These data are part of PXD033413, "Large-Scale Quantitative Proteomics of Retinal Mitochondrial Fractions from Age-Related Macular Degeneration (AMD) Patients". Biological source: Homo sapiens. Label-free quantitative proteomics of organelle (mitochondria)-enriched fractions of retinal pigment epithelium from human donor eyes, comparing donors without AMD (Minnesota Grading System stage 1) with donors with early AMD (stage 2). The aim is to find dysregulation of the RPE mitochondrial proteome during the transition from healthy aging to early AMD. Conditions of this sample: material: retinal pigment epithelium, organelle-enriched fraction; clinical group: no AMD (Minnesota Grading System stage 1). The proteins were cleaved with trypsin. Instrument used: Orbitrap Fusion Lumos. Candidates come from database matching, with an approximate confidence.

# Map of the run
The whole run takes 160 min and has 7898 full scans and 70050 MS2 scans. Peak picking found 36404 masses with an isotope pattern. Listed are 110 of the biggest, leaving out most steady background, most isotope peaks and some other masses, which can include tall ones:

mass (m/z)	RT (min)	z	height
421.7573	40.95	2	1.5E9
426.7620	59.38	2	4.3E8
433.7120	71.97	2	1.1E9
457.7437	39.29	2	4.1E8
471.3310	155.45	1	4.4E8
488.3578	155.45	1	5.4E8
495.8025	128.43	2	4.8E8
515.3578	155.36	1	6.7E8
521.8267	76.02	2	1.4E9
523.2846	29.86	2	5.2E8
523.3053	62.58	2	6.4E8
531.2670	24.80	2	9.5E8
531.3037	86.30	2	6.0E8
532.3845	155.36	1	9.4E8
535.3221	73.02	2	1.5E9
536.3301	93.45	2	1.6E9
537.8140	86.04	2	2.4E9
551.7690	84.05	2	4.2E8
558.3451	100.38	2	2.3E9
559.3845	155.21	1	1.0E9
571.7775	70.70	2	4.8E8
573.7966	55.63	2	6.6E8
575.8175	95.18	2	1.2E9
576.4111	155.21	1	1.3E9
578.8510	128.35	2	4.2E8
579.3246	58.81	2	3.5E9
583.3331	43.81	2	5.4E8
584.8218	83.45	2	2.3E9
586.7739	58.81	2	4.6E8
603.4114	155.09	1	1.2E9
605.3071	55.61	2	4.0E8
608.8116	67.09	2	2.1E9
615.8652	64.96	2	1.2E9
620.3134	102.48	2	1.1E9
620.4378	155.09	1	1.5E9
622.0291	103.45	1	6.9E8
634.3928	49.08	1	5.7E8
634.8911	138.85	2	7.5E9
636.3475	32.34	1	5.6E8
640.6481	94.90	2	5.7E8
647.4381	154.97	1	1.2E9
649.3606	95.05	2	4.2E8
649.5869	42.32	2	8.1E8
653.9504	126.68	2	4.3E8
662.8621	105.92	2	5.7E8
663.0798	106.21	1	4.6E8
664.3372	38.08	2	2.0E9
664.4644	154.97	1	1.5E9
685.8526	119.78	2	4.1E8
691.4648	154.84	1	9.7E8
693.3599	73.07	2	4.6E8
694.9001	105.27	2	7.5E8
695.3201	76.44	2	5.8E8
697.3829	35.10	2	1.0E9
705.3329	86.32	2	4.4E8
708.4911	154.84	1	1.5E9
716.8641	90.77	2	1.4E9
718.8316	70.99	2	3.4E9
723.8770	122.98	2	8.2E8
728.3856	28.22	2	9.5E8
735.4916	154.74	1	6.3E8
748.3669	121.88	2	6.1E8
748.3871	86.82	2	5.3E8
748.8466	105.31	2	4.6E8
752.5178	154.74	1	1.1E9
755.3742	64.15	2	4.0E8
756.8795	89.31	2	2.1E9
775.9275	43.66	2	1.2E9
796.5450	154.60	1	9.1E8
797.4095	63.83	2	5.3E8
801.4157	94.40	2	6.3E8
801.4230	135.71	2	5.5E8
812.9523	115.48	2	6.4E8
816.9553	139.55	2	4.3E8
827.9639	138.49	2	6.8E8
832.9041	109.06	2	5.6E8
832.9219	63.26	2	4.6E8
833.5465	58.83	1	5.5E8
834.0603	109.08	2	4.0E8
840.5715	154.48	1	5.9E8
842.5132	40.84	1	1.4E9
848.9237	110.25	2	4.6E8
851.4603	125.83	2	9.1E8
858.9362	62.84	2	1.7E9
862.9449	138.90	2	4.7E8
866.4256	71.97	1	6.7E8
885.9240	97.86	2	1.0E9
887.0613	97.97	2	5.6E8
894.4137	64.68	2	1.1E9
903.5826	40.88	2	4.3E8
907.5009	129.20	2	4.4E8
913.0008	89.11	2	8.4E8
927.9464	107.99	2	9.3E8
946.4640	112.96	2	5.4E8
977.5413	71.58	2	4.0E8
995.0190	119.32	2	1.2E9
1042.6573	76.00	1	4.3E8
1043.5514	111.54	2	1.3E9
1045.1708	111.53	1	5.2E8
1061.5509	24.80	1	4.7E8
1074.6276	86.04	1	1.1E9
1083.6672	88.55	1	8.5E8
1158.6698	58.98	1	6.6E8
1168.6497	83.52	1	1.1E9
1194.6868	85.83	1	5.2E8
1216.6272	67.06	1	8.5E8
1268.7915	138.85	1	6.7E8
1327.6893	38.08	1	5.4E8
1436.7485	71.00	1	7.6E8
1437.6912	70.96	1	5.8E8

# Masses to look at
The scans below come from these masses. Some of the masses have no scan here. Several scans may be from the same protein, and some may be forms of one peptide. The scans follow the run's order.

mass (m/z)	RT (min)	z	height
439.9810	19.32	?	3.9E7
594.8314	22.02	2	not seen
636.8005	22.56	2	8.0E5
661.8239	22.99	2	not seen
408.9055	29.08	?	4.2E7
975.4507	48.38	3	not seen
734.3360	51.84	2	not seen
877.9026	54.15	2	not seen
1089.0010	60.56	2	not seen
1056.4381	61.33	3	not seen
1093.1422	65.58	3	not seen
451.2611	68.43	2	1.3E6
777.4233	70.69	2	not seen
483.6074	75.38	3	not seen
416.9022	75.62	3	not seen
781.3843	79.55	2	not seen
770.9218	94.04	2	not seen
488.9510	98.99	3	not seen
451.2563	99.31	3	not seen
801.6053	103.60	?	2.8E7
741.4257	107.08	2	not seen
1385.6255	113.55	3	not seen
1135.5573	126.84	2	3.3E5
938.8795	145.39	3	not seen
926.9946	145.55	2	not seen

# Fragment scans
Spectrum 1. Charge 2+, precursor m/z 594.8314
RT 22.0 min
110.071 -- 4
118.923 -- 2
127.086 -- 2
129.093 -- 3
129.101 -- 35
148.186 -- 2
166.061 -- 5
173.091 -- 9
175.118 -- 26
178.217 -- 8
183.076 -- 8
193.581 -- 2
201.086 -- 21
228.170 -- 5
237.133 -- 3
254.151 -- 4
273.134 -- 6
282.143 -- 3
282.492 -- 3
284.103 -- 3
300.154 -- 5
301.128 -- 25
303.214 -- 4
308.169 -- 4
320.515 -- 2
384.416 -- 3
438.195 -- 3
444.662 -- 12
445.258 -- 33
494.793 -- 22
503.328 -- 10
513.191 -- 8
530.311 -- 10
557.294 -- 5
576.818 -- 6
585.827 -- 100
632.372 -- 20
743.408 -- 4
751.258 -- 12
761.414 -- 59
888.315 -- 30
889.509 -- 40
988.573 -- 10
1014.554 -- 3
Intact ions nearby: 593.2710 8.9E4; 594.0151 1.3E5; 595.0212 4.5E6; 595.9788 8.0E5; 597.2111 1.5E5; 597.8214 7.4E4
Plausible peptides: {"EAVKEESIKR": 0.99}
From: Dynamin-like GTPase OPA1, mitochondrial (OPA1, O60313)
Labelled peaks:
  173.091 a2
  175.118 y1
  183.076 b2-18
  201.086 b2
  228.170 internal-VK
  282.143 b3-18
  300.154 b3
  303.214 y2
  445.258 y7^2+
  494.793 y8^2+
  503.328 y4
  530.311 y9^2+
  557.294 b5
  585.827 p-18^2+
  632.372 y5
  743.408 y6-18
  761.414 y6
  889.509 y7
  988.573 y8
  1014.554 b9

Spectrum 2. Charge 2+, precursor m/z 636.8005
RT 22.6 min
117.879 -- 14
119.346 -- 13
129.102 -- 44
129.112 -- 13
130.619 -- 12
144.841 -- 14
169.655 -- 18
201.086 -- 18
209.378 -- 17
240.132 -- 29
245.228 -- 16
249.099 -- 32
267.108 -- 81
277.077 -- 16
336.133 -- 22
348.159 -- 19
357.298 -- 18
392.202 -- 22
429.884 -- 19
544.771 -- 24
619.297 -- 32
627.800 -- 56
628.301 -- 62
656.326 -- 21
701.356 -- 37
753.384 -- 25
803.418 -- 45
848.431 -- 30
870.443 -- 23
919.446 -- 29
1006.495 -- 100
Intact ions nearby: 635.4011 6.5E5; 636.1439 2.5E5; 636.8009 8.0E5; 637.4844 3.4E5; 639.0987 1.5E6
Plausible peptides: {"EHSAFGDRPEK": 0.90}
From: Protein transport protein Sec16A (SEC16A, O15027)
Labelled peaks:
  129.102 y1-18
  129.112 Imm-R
  249.099 b2-18
  267.108 b2
  336.133 b3-18
  627.800 p-18^2+
  628.301 p-18^2+ isotope
  701.356 y6
  848.431 y7
  1006.495 y9

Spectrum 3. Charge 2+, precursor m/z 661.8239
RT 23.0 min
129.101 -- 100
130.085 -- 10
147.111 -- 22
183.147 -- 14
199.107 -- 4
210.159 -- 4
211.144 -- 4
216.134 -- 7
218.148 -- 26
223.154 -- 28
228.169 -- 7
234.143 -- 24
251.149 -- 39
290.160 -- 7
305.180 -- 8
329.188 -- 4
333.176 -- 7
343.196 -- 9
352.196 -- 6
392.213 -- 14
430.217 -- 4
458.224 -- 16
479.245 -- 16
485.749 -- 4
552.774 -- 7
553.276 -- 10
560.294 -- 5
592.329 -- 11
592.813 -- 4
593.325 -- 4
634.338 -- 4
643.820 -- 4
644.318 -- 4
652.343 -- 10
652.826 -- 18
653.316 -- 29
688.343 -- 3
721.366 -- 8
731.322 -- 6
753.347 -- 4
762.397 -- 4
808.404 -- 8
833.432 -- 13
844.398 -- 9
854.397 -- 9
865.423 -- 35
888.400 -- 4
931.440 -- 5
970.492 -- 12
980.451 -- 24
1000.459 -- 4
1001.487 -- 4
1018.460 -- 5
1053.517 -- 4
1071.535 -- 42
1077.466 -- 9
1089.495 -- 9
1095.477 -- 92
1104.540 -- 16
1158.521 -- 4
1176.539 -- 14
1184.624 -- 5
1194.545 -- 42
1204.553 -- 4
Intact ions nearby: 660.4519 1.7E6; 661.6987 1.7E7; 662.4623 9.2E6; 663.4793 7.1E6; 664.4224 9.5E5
Plausible peptides: {"KVDDGSELSSASK": 0.99}
From: Medium-wave-sensitive opsin 2 (OPN1MW2, P0DN77) (or a close relative)
Labelled peaks:
  129.101 y1-18
  130.085 y1-17
  147.111 y1
  210.159 b2-18
  211.144 b2-17
  216.134 y2-18
  228.169 b2
  234.143 y2
  305.180 y3
  343.196 b3
  392.213 y4
  458.224 b4
  479.245 y5
  592.329 y6
  652.826 p-18^2+
  653.316 p-17^2+
  721.366 y7
  731.322 b7
  808.404 y8
  844.398 b8
  865.423 y9
  931.440 b9
  980.451 y10
  1000.459 b10-18
  1018.460 b10
  1077.466 y11-18
  1089.495 b11
  1095.477 y11
  1158.521 b12-18
  1176.539 b12
  1194.545 y12
Likely co-fragmented peptide: HLTHAQSTLDAK [z=2] - y2 218.148, b2 251.149, y3 333.176, b3 352.196, b5 560.294, y6 634.338, y7 762.397, y8 833.432, y9 970.492, y10 1071.535, b10 1104.540, y11 1184.624

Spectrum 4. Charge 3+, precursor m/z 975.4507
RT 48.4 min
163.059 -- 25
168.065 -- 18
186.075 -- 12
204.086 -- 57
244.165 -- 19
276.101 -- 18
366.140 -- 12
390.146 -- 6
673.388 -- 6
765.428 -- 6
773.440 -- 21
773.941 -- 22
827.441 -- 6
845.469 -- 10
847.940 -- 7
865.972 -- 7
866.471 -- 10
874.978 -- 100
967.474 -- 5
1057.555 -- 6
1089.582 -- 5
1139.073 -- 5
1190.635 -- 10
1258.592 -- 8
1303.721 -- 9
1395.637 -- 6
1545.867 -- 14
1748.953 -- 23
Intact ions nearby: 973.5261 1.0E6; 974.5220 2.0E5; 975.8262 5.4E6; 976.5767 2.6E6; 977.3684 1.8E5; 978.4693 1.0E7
Plausible peptides: {"KN(HexNAc2Hex6)LTLMATTSQLPK": 0.90}
From: Lysosomal acid phosphatase (ACP2, P11117)
Labelled peaks:
  168.065 HexNAc-2H2O oxonium
  186.075 HexNAc-H2O oxonium
  204.086 HexNAc oxonium
  244.165 y2
  366.140 HexHexNAc oxonium
  673.388 y6
  773.440 Y0^2+
  773.941 Y0^2+ isotope
  845.469 y8
  874.978 Y1^2+
  1057.555 Y3^2+
  1089.582 y10
  1190.635 y11
  1303.721 y12
  1545.867 Y0
  1748.953 Y1

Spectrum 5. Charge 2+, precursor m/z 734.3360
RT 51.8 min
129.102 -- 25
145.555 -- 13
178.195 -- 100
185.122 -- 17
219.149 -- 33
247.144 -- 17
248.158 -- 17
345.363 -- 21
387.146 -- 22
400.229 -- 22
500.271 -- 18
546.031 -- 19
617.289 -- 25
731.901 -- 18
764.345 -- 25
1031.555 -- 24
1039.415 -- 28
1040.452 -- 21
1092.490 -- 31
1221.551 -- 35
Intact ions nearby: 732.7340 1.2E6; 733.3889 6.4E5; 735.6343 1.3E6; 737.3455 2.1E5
Plausible peptides: {"VFEAEQFGC(cam)PQR": 0.90}
From: Folliculin (FLCN, Q8NFG4)
Labelled peaks:
  219.149 a2
  247.144 b2
  400.229 y3
  617.289 y5
  764.345 y6
  1092.490 y9
  1221.551 y10

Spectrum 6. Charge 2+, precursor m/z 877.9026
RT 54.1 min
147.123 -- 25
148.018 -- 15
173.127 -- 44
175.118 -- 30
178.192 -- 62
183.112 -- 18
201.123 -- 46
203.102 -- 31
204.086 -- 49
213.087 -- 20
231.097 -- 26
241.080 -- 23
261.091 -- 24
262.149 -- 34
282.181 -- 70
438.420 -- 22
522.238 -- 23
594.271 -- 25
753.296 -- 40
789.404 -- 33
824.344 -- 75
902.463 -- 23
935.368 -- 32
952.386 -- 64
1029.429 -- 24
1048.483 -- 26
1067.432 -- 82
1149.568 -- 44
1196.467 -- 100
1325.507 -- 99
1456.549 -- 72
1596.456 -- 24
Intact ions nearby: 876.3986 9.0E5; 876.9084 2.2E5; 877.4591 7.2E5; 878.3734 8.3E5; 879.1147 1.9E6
Plausible peptides: no reliable match

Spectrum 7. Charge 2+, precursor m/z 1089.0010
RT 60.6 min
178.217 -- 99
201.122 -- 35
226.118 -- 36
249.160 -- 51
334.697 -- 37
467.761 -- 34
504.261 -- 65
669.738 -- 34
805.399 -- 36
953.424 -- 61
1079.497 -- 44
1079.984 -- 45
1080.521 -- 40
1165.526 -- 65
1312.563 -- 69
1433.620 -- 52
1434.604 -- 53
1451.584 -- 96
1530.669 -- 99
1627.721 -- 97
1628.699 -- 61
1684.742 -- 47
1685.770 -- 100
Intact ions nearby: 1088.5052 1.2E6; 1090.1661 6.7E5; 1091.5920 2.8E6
Plausible peptides: unassigned

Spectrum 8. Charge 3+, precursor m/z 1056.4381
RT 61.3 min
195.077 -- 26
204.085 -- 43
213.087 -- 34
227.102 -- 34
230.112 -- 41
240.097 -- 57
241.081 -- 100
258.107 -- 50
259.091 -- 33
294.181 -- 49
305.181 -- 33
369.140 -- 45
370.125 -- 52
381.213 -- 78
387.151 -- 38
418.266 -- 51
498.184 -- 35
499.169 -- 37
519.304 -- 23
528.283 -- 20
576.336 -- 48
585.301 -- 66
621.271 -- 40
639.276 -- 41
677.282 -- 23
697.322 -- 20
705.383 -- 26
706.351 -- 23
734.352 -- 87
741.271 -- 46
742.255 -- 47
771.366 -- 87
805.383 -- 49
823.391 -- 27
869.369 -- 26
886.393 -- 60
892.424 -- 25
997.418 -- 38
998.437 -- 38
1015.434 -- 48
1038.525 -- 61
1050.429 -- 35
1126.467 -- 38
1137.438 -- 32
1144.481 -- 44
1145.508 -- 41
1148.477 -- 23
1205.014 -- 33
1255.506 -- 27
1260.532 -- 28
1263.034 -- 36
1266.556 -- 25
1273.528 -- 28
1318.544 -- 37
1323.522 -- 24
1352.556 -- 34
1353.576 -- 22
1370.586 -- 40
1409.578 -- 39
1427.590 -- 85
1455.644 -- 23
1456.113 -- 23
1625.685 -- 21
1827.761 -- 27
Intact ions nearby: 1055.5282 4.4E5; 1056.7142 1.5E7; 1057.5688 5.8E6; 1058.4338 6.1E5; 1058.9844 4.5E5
Plausible peptides: {"QEEEQDLD(-h2o)GEKGPSSEGPEEEDGEGFSFK": 0.75, "QEEEQDLDGE(-h2o)KGPSSEGPEEEDGEGFSFK": 0.10}
From: Matrix-remodeling-associated protein 7 (MXRA7, P84157)
Labelled peaks (top candidate):
  227.102 internal-PE
  230.112 a2
  240.097 b2-18
  241.081 b2-17
  258.107 b2
  259.091 internal-EE
  294.181 y2
  369.140 b3-18
  370.125 b3-17
  381.213 y3
  387.151 b3
  498.184 b4-18
  499.169 b4-17
  528.283 y4
  585.301 y5
  677.282 y12-17^2+
  697.322 y6-17
  741.271 b6-18
  742.255 b6-17
  771.366 y7
  869.369 y8-17
  886.393 y8
  997.418 y9-18
  998.437 y19-17^2+
  1015.434 y9
  1050.429 p-18^3+
  1126.467 y10-18
  1137.438 b10-18
  1144.481 y10
  1148.477 y22^2+
  1205.014 y23^2+
  1255.506 y11-18
  1273.528 y11
  1323.522 b12-17
  1352.556 y12-18
  1370.586 y12
  1409.578 y13-18
  1427.590 y13
  1827.761 y17

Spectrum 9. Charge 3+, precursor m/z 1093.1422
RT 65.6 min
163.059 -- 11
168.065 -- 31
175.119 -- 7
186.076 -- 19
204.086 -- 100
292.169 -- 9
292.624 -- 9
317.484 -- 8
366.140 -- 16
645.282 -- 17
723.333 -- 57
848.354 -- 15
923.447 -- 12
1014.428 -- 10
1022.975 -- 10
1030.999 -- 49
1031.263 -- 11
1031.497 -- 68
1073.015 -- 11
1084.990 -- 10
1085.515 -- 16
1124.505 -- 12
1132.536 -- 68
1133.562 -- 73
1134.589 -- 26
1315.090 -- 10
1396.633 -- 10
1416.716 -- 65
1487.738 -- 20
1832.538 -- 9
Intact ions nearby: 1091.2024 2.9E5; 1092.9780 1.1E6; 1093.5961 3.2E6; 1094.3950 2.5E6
Plausible peptides: {"N(HexNAc2Hex5)ESDKAPWPLSLPGC(cam)PHR": 0.90}
From: Lysosomal acid phosphatase (ACP2, P11117)
Labelled peaks:
  168.065 HexNAc-2H2O oxonium
  175.119 y1
  186.076 HexNAc-H2O oxonium
  204.086 HexNAc oxonium
  366.140 HexHexNAc oxonium
  645.282 b6
  723.333 y6
  923.447 y8
  1030.999 Y0^2+
  1031.497 Y0^2+ isotope
  1132.536 Y1^2+
  1416.716 y12

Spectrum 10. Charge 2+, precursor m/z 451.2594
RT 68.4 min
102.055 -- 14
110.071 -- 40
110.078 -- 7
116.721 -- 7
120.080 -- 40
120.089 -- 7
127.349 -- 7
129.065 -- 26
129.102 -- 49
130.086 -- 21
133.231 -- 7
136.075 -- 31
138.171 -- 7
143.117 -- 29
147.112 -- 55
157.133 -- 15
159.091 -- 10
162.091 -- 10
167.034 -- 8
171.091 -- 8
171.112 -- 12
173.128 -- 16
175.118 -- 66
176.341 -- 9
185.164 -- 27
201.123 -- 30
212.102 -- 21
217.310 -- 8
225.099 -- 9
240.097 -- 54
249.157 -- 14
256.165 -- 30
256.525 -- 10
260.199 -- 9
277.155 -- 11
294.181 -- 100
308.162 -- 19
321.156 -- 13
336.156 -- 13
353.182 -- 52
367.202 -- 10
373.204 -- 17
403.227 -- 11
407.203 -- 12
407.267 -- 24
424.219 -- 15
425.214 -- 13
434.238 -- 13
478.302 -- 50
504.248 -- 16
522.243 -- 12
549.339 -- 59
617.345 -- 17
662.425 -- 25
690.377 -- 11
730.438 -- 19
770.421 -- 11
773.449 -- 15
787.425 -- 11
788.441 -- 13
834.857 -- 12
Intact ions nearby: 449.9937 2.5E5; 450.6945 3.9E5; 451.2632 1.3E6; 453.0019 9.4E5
Plausible peptides: {"(pyro)-EQLAAIFK": 0.75}
From: Matrix-remodeling-associated protein 7 (MXRA7, P84157), if the peptide is right
Labelled peaks:
  102.055 Imm-E
  120.080 Imm-F
  129.102 y1-18
  130.086 y1-17
  147.112 y1
  212.102 a2
  240.097 b2
  256.165 internal-LAA
  277.155 y2-17
  294.181 y2
  336.156 b3-17
  353.182 b3
  407.267 y3
  424.219 b4
  478.302 y4
  549.339 y5
  662.425 y6
  773.449 y7-17

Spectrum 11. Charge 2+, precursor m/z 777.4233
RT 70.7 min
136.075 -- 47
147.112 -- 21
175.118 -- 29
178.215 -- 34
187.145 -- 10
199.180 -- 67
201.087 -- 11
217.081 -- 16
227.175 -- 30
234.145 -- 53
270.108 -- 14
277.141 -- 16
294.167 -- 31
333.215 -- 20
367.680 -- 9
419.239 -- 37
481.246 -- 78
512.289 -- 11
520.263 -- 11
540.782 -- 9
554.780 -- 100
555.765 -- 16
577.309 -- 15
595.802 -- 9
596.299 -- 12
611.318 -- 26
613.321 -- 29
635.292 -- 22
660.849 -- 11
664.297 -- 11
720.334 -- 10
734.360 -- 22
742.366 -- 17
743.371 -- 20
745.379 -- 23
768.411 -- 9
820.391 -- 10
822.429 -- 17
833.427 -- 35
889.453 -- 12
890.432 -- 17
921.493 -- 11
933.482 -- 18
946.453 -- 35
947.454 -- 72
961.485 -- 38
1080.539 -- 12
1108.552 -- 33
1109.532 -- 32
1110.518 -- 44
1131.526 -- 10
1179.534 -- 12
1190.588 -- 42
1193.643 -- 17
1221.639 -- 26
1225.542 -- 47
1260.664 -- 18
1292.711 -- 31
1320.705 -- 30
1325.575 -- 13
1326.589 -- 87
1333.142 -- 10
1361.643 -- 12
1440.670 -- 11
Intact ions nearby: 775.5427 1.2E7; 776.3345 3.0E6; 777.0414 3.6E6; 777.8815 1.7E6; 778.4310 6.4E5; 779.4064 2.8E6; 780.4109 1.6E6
Plausible peptides: {"HRPEDVVQFLVSK": 0.99}
From: HCLS1-binding protein 3 (HS1BP3, Q53T59)
Labelled peaks:
  147.112 y1
  234.145 y2
  277.141 b2-17
  294.167 b2
  333.215 y3
  367.680 b6^2+
  481.246 b8^2+
  520.263 b4
  554.780 b9^2+
  611.318 b10^2+
  635.292 b5
  660.849 b11^2+
  734.360 b6
  768.411 p-18^2+
  833.427 b7
  961.485 b8
  1108.552 b9
  1193.643 a10
  1221.639 b10
  1292.711 a11
  1320.705 b11
Likely co-fragmented peptide: ILTDYGFEGHPFR [z=2] - y1 175.118, b2 227.175, y3 419.239, y5 613.321, y6 742.366, y8 946.453

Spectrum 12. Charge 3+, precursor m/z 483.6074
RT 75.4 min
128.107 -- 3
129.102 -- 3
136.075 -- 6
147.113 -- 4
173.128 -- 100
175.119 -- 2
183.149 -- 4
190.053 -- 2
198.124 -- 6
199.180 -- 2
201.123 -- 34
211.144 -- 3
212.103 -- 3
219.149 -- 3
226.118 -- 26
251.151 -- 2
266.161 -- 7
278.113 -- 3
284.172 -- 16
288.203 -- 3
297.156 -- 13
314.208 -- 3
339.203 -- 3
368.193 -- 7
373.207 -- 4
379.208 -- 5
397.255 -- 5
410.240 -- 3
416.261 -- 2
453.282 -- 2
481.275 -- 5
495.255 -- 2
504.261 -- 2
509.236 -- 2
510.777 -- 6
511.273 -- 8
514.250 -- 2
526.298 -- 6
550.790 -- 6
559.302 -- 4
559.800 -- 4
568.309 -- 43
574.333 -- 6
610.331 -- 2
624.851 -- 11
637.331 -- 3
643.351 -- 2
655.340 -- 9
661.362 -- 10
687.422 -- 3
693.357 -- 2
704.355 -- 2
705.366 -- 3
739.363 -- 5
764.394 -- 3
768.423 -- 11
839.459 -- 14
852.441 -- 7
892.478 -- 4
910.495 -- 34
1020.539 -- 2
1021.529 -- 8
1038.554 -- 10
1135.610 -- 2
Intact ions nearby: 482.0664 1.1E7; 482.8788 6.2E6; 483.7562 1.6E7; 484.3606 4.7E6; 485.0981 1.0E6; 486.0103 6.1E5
Plausible peptides: {"SILPQAALEEIHK": 0.99}
From: Short-chain dehydrogenase/reductase 3 (DHRS3, O75911)
Labelled peaks:
  129.102 y1-18
  147.113 y1
  173.128 a2
  183.149 internal-LP-28
  198.124 internal-PQ-28
  201.123 b2
  211.144 internal-LP
  226.118 internal-PQ
  251.151 internal-IH
  266.161 y2-18
  284.172 y2
  297.156 internal-PQA
  314.208 b3
  339.203 internal-LPQ
  368.193 internal-PQAA
  379.208 y10^3+
  397.255 y3
  410.240 internal-LPQA
  481.275 internal-PQAAL
  509.236 internal-EEIH
  510.777 y9-18^2+
  511.273 y9-17^2+
  526.298 y4
  559.302 y10-18^2+
  559.800 y10-17^2+
  568.309 y10^2+
  624.851 y11^2+
  637.331 y5-18
  655.340 y5
  768.423 y6
  839.459 y7
  910.495 y8
  1020.539 y9-18
  1021.529 y9-17
  1038.554 y9
  1135.610 y10

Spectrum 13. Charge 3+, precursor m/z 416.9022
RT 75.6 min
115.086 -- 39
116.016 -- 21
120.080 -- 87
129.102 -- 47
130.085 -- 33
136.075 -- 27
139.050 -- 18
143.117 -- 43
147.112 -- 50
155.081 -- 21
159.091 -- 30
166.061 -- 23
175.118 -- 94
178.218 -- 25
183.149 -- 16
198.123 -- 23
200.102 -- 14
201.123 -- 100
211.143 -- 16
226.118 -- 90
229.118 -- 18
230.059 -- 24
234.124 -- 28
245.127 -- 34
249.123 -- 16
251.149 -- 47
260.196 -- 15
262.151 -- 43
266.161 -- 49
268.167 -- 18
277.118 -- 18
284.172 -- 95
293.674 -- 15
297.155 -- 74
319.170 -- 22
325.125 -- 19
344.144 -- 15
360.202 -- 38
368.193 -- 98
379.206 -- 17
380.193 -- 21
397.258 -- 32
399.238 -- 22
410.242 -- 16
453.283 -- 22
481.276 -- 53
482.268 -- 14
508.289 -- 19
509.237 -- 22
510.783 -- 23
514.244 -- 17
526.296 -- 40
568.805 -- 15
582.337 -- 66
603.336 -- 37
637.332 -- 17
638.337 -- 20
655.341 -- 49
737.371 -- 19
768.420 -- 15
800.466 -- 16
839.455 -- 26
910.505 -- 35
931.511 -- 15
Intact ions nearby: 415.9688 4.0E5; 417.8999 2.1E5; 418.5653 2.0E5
Against scan 12, this peptide measures about 200.12 Da lighter. The peaks in common include that scan's y2, y3, y4, y5, y6, y7, y8 and y10^3+.
Plausible peptides: {"LPQAALEEIHK": 0.99}
From: Short-chain dehydrogenase/reductase 3 (DHRS3, O75911)
Labelled peaks:
  129.102 y1-18
  130.085 y1-17
  147.112 y1
  183.149 a2
  211.143 b2
  266.161 y2-18
  284.172 y2
  297.155 internal-PQA
  319.170 y5-18^2+
  368.193 internal-PQAA
  379.206 y10^3+
  380.193 internal-EIH
  397.258 y3
  410.242 b4
  453.283 a5
  481.276 b5
  508.289 y4-18
  509.237 internal-EEIH
  510.783 y9-18^2+
  526.296 y4
  637.332 y5-18
  655.341 y5
  768.420 y6
  839.455 y7
  910.505 y8

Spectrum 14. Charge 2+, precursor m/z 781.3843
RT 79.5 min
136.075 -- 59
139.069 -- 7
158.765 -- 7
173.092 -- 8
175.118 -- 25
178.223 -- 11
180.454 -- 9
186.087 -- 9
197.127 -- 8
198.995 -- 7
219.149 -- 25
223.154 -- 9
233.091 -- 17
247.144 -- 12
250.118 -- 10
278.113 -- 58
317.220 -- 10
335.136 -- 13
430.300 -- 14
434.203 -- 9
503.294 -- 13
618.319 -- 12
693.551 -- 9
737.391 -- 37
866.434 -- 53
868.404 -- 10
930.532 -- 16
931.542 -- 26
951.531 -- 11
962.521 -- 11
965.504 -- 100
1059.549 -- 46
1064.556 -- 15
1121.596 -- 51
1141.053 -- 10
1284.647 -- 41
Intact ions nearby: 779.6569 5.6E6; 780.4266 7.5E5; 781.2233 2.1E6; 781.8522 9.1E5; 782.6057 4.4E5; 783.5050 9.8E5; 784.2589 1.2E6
Plausible peptides: {"YNYGVVESFTVQR": 0.99}
From: HLA class II histocompatibility antigen, DR beta 4 chain (HLA-DRB4, P13762)
Labelled peaks:
  136.075 Imm-Y
  175.118 y1
  250.118 a2
  278.113 b2
  335.136 internal-NYG
  434.203 internal-NYGV
  503.294 y4
  737.391 y6
  866.434 y7
  965.504 y8
  1064.556 y9
  1121.596 y10
  1284.647 y11

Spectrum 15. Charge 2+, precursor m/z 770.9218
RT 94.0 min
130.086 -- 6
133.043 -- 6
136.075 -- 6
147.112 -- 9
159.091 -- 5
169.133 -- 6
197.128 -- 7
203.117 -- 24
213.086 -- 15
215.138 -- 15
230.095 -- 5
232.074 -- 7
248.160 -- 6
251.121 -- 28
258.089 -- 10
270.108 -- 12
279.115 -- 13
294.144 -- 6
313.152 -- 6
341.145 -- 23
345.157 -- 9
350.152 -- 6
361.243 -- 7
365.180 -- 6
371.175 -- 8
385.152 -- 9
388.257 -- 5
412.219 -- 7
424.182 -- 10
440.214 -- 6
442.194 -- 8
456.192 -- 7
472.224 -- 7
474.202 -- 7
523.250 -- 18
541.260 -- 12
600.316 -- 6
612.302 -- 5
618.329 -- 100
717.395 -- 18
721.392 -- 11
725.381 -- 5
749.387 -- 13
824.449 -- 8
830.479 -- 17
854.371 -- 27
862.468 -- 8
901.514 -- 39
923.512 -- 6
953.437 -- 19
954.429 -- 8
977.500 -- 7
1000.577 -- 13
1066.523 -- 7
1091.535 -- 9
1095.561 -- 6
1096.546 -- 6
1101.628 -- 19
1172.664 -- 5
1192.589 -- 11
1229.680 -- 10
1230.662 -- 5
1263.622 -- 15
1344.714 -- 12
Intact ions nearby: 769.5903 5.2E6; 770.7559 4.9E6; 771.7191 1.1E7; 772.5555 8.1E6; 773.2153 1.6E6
Plausible peptides: {"VPDGATVALVPC(cam)LTK": 0.99}
From: Plexin-B1 (PLXNB1, O43157)
Labelled peaks:
  130.086 y1-17
  133.043 Imm-C(cam)
  147.112 y1
  169.133 a2
  197.128 b2
  213.086 internal-PD
  215.138 internal-LT
  230.095 internal-PC(cam)-28
  248.160 y2
  258.089 internal-PC(cam)
  270.108 internal-PDG
  294.144 b3-18
  341.145 internal-PDGA
  361.243 y3
  371.175 internal-PC(cam)L
  412.219 a5
  440.214 b5
  442.194 internal-PDGAT
  472.224 internal-PC(cam)LT
  523.250 b6-18
  541.260 b6
  600.316 y5-18
  618.329 y5
  717.395 y6
  721.392 y14^2+
  824.449 b9
  830.479 y7
  901.514 y8
  923.512 b10
  1000.577 y9
  1101.628 y10
  1172.664 y11
  1229.680 y12
  1344.714 y13

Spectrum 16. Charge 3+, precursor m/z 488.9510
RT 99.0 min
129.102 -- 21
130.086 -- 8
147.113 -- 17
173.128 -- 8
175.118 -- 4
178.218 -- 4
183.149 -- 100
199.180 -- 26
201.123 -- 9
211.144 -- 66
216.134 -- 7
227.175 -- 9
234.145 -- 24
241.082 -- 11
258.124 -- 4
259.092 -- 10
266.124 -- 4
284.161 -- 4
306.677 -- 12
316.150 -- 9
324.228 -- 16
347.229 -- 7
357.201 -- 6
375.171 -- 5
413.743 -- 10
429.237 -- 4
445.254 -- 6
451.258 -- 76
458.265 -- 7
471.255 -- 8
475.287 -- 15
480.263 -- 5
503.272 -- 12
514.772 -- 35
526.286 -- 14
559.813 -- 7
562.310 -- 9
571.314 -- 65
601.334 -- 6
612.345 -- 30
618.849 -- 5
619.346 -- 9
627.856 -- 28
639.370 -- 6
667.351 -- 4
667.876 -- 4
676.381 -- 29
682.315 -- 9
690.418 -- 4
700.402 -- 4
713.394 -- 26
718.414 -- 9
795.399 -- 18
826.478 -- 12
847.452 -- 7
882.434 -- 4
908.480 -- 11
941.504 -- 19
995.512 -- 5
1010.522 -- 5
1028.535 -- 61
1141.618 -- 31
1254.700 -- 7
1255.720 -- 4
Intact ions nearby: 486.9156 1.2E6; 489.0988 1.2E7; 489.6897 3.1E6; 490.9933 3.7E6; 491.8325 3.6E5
Plausible peptides: {"IPLLSDLTHQISK": 0.99}
From: Peroxiredoxin-4 (PRDX4, Q13162)
Labelled peaks:
  129.102 y1-18
  130.086 y1-17
  147.113 y1
  173.128 internal-LS-28
  183.149 a2
  199.180 internal-LL-28
  201.123 internal-LS
  211.144 b2
  216.134 y2-18
  227.175 internal-LL
  234.145 y2
  266.124 internal-HQ
  306.677 y5^2+
  316.150 internal-LSD
  324.228 b3
  347.229 y3
  357.201 y6^2+
  413.743 y7^2+
  429.237 internal-LLSD
  451.258 y12^3+
  458.265 y4-17
  471.255 y8^2+
  475.287 y4
  514.772 y9^2+
  526.286 internal-PLLSD
  559.813 b10^2+
  562.310 y10-18^2+
  571.314 y10^2+
  612.345 y5
  618.849 y11-18^2+
  619.346 y11-17^2+
  627.856 y11^2+
  639.370 b6
  676.381 y12^2+
  713.394 y6
  826.478 y7
  941.504 y8
  1010.522 y9-18
  1028.535 y9
  1141.618 y10
  1254.700 y11

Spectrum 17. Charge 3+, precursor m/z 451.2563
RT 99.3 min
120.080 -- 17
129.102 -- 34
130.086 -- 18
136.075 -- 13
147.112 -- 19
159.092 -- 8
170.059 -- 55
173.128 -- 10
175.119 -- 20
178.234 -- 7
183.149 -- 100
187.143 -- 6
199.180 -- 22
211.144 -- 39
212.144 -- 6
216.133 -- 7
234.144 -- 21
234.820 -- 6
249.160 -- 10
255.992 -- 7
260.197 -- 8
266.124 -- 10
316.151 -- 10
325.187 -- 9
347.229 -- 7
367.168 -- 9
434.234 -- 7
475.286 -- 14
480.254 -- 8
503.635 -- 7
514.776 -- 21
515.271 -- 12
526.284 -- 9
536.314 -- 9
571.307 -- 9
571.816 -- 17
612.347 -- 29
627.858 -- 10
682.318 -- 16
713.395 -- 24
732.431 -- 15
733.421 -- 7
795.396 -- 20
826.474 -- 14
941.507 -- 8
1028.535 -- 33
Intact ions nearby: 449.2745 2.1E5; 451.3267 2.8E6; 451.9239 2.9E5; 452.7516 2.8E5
Against scan 16, this peptide measures about 113.08 Da lighter. Shared peaks include that scan's y5, y6, y7, y8, y9, y9^2+, y10^2+ and y11^2+. Shifted by that mass: that scan's b3 to 211.144 (b2 here), b6 to 526.284 (b5 here).
Plausible peptides: {"PLLSDLTHQISK": 0.99}
From: Peroxiredoxin-4 (PRDX4, Q13162)
Labelled peaks:
  129.102 y1-18
  130.086 y1-17
  147.112 y1
  183.149 a2
  211.144 b2
  216.133 y2-18
  234.144 y2
  266.124 internal-HQ
  316.151 internal-LSD
  347.229 y3
  475.286 y4
  480.254 internal-LTHQ
  514.776 y9^2+
  526.284 b5
  571.307 y10^2+
  612.347 y5
  627.858 y11^2+
  713.395 y6
  826.474 y7
  941.507 y8
  1028.535 y9

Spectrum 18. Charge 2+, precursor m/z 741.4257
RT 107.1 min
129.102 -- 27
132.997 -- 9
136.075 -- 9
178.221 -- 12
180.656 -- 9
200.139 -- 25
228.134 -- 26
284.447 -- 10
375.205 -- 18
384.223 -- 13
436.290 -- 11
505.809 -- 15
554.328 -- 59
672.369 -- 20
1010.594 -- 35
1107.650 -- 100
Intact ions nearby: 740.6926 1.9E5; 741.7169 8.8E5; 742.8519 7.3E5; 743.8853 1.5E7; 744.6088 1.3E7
Plausible peptides: {"NLFPPLKPETVAR": 0.90}
From: Short-chain dehydrogenase/reductase 3 (DHRS3, O75911)
Labelled peaks:
  200.139 a2
  228.134 b2
  375.205 b3
  436.290 internal-PPLK
  505.809 y9^2+
  554.328 y10^2+
  672.369 y6
  1010.594 y9
  1107.650 y10

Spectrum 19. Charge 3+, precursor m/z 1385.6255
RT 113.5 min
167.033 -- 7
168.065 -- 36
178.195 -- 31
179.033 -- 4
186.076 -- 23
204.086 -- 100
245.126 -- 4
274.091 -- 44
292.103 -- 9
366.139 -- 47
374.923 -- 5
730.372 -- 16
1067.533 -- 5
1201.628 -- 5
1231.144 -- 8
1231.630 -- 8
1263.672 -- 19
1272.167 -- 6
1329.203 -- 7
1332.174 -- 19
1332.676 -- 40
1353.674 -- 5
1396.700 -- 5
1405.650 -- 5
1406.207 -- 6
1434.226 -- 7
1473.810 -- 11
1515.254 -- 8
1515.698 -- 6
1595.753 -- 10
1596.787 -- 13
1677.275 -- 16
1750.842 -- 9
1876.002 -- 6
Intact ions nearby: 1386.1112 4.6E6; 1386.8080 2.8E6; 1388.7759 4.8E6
Plausible peptides: {"FNPNISWQPIPVHTVPITEDR plus an N-glycan near 1695 Da; its composition is open": 0.90}
From: Lysosomal acid phosphatase (ACP2, P11117)
Labelled peaks:
  168.065 HexNAc-2H2O oxonium
  186.076 HexNAc-H2O oxonium
  204.086 HexNAc oxonium
  274.091 NeuAc-H2O oxonium
  292.103 NeuAc oxonium
  366.139 HexHexNAc oxonium
  730.372 y6
  1067.533 y9
  1263.672 y11
  1332.174 Y1^2+
  1332.676 Y1^2+ isotope
  1473.810 y13
  1595.753 Y4^2+

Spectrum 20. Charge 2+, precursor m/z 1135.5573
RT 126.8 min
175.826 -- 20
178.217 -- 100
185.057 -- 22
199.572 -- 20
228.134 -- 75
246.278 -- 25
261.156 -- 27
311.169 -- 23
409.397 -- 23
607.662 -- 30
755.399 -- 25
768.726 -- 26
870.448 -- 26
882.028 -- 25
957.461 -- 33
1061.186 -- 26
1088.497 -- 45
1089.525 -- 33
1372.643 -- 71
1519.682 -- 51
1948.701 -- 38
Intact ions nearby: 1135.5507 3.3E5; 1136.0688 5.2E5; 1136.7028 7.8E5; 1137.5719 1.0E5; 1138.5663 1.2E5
Plausible peptides: {"VQLGGSDQLGNIMSGYEFINK": 0.90}
From: Tyrosine--tRNA ligase, mitochondrial (YARS2, Q9Y2Z4)
Labelled peaks:
  228.134 b2
  261.156 y2
  870.448 y7
  957.461 y8
  1088.497 y9
  1372.643 y12

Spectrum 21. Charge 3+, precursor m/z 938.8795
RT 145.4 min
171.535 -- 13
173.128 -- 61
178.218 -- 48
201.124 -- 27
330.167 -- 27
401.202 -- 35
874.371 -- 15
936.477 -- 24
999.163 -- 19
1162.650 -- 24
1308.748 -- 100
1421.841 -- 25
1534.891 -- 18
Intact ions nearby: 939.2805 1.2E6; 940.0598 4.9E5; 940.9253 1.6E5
Plausible peptides: {"TVEAVQLNQALLLLPWTMHALVILK": 0.90}
From: Short-chain dehydrogenase/reductase 3 (DHRS3, O75911)
Labelled peaks:
  173.128 a2
  201.124 b2
  330.167 b3
  401.202 b4
  1308.748 y11
  1421.841 y12
  1534.891 y13

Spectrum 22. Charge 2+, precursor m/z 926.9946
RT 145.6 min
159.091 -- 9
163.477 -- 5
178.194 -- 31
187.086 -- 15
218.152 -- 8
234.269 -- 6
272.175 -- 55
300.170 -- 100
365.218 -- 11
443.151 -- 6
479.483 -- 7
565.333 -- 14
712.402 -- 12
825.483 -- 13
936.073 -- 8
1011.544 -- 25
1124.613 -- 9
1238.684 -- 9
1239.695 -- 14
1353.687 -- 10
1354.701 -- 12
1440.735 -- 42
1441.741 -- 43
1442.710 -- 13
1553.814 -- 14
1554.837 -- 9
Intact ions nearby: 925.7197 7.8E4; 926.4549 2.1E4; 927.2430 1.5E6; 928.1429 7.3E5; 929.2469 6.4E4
Plausible peptides: {"LWISN(deam)GGLADIFTVFAK": 0.98}
From: Very long-chain specific acyl-CoA dehydrogenase, mitochondrial (ACADVL, P49748)
Labelled peaks:
  159.091 Imm-W
  218.152 y2
  272.175 a2
  300.170 b2
  365.218 y3
  565.333 y5
  712.402 y6
  825.483 y7
  1011.544 y9
  1124.613 y10
  1238.684 y12
  1353.687 y13
  1354.701 y13 isotope
  1440.735 y14
  1441.741 y14 isotope
  1553.814 y15

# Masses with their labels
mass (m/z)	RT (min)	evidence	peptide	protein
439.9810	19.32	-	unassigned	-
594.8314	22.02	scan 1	EAVKEESIKR	OPA1
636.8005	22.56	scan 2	EHSAFGDRPEK	SEC16A
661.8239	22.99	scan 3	KVDDGSELSSASK	OPN1MW2 (or a close relative)
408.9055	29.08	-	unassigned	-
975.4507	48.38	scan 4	KN(HexNAc2Hex6)LTLMATTSQLPK	ACP2
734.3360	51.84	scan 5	VFEAEQFGC(cam)PQR	FLCN
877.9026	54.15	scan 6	unassigned	-
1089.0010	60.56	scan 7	unassigned	-
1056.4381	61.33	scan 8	QEEEQDLD(-h2o)GEKGPSSEGPEEEDGEGFSFK (site uncertain)	MXRA7
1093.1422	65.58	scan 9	N(HexNAc2Hex5)ESDKAPWPLSLPGC(cam)PHR	ACP2
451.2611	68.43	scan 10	(pyro)-EQLAAIFK (uncertain)	MXRA7, if the peptide is right
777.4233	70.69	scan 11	HRPEDVVQFLVSK	HS1BP3
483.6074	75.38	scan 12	SILPQAALEEIHK	DHRS3
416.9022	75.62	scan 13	LPQAALEEIHK	DHRS3
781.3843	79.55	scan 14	YNYGVVESFTVQR	HLA-DRB4
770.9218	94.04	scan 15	VPDGATVALVPC(cam)LTK	PLXNB1
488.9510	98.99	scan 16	IPLLSDLTHQISK	PRDX4
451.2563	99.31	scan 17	PLLSDLTHQISK	PRDX4
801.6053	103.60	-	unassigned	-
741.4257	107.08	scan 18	NLFPPLKPETVAR	DHRS3
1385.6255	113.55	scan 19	FNPNISWQPIPVHTVPITEDR, glycosylated (about 1695 Da of glycan, composition uncertain)	ACP2
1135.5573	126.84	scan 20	VQLGGSDQLGNIMSGYEFINK	YARS2
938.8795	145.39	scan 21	TVEAVQLNQALLLLPWTMHALVILK	DHRS3
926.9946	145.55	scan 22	LWISN(deam)GGLADIFTVFAK	ACADVL

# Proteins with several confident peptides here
- Scans 4, 9 and 19: 3 peptides of Lysosomal acid phosphatase (ACP2, P11117). These scans cover residues 130-150, 266-279 and 331-348 of its 423 residues.
- Scans 12, 13, 18 and 21: 4 peptides of Short-chain dehydrogenase/reductase 3 (DHRS3, O75911). These scans cover residues 236-248 and 250-287 of its 302 residues.
- Scans 16 and 17: 2 peptides of Peroxiredoxin-4 (PRDX4, Q13162). These scans cover residues 174-186 of its 271 residues.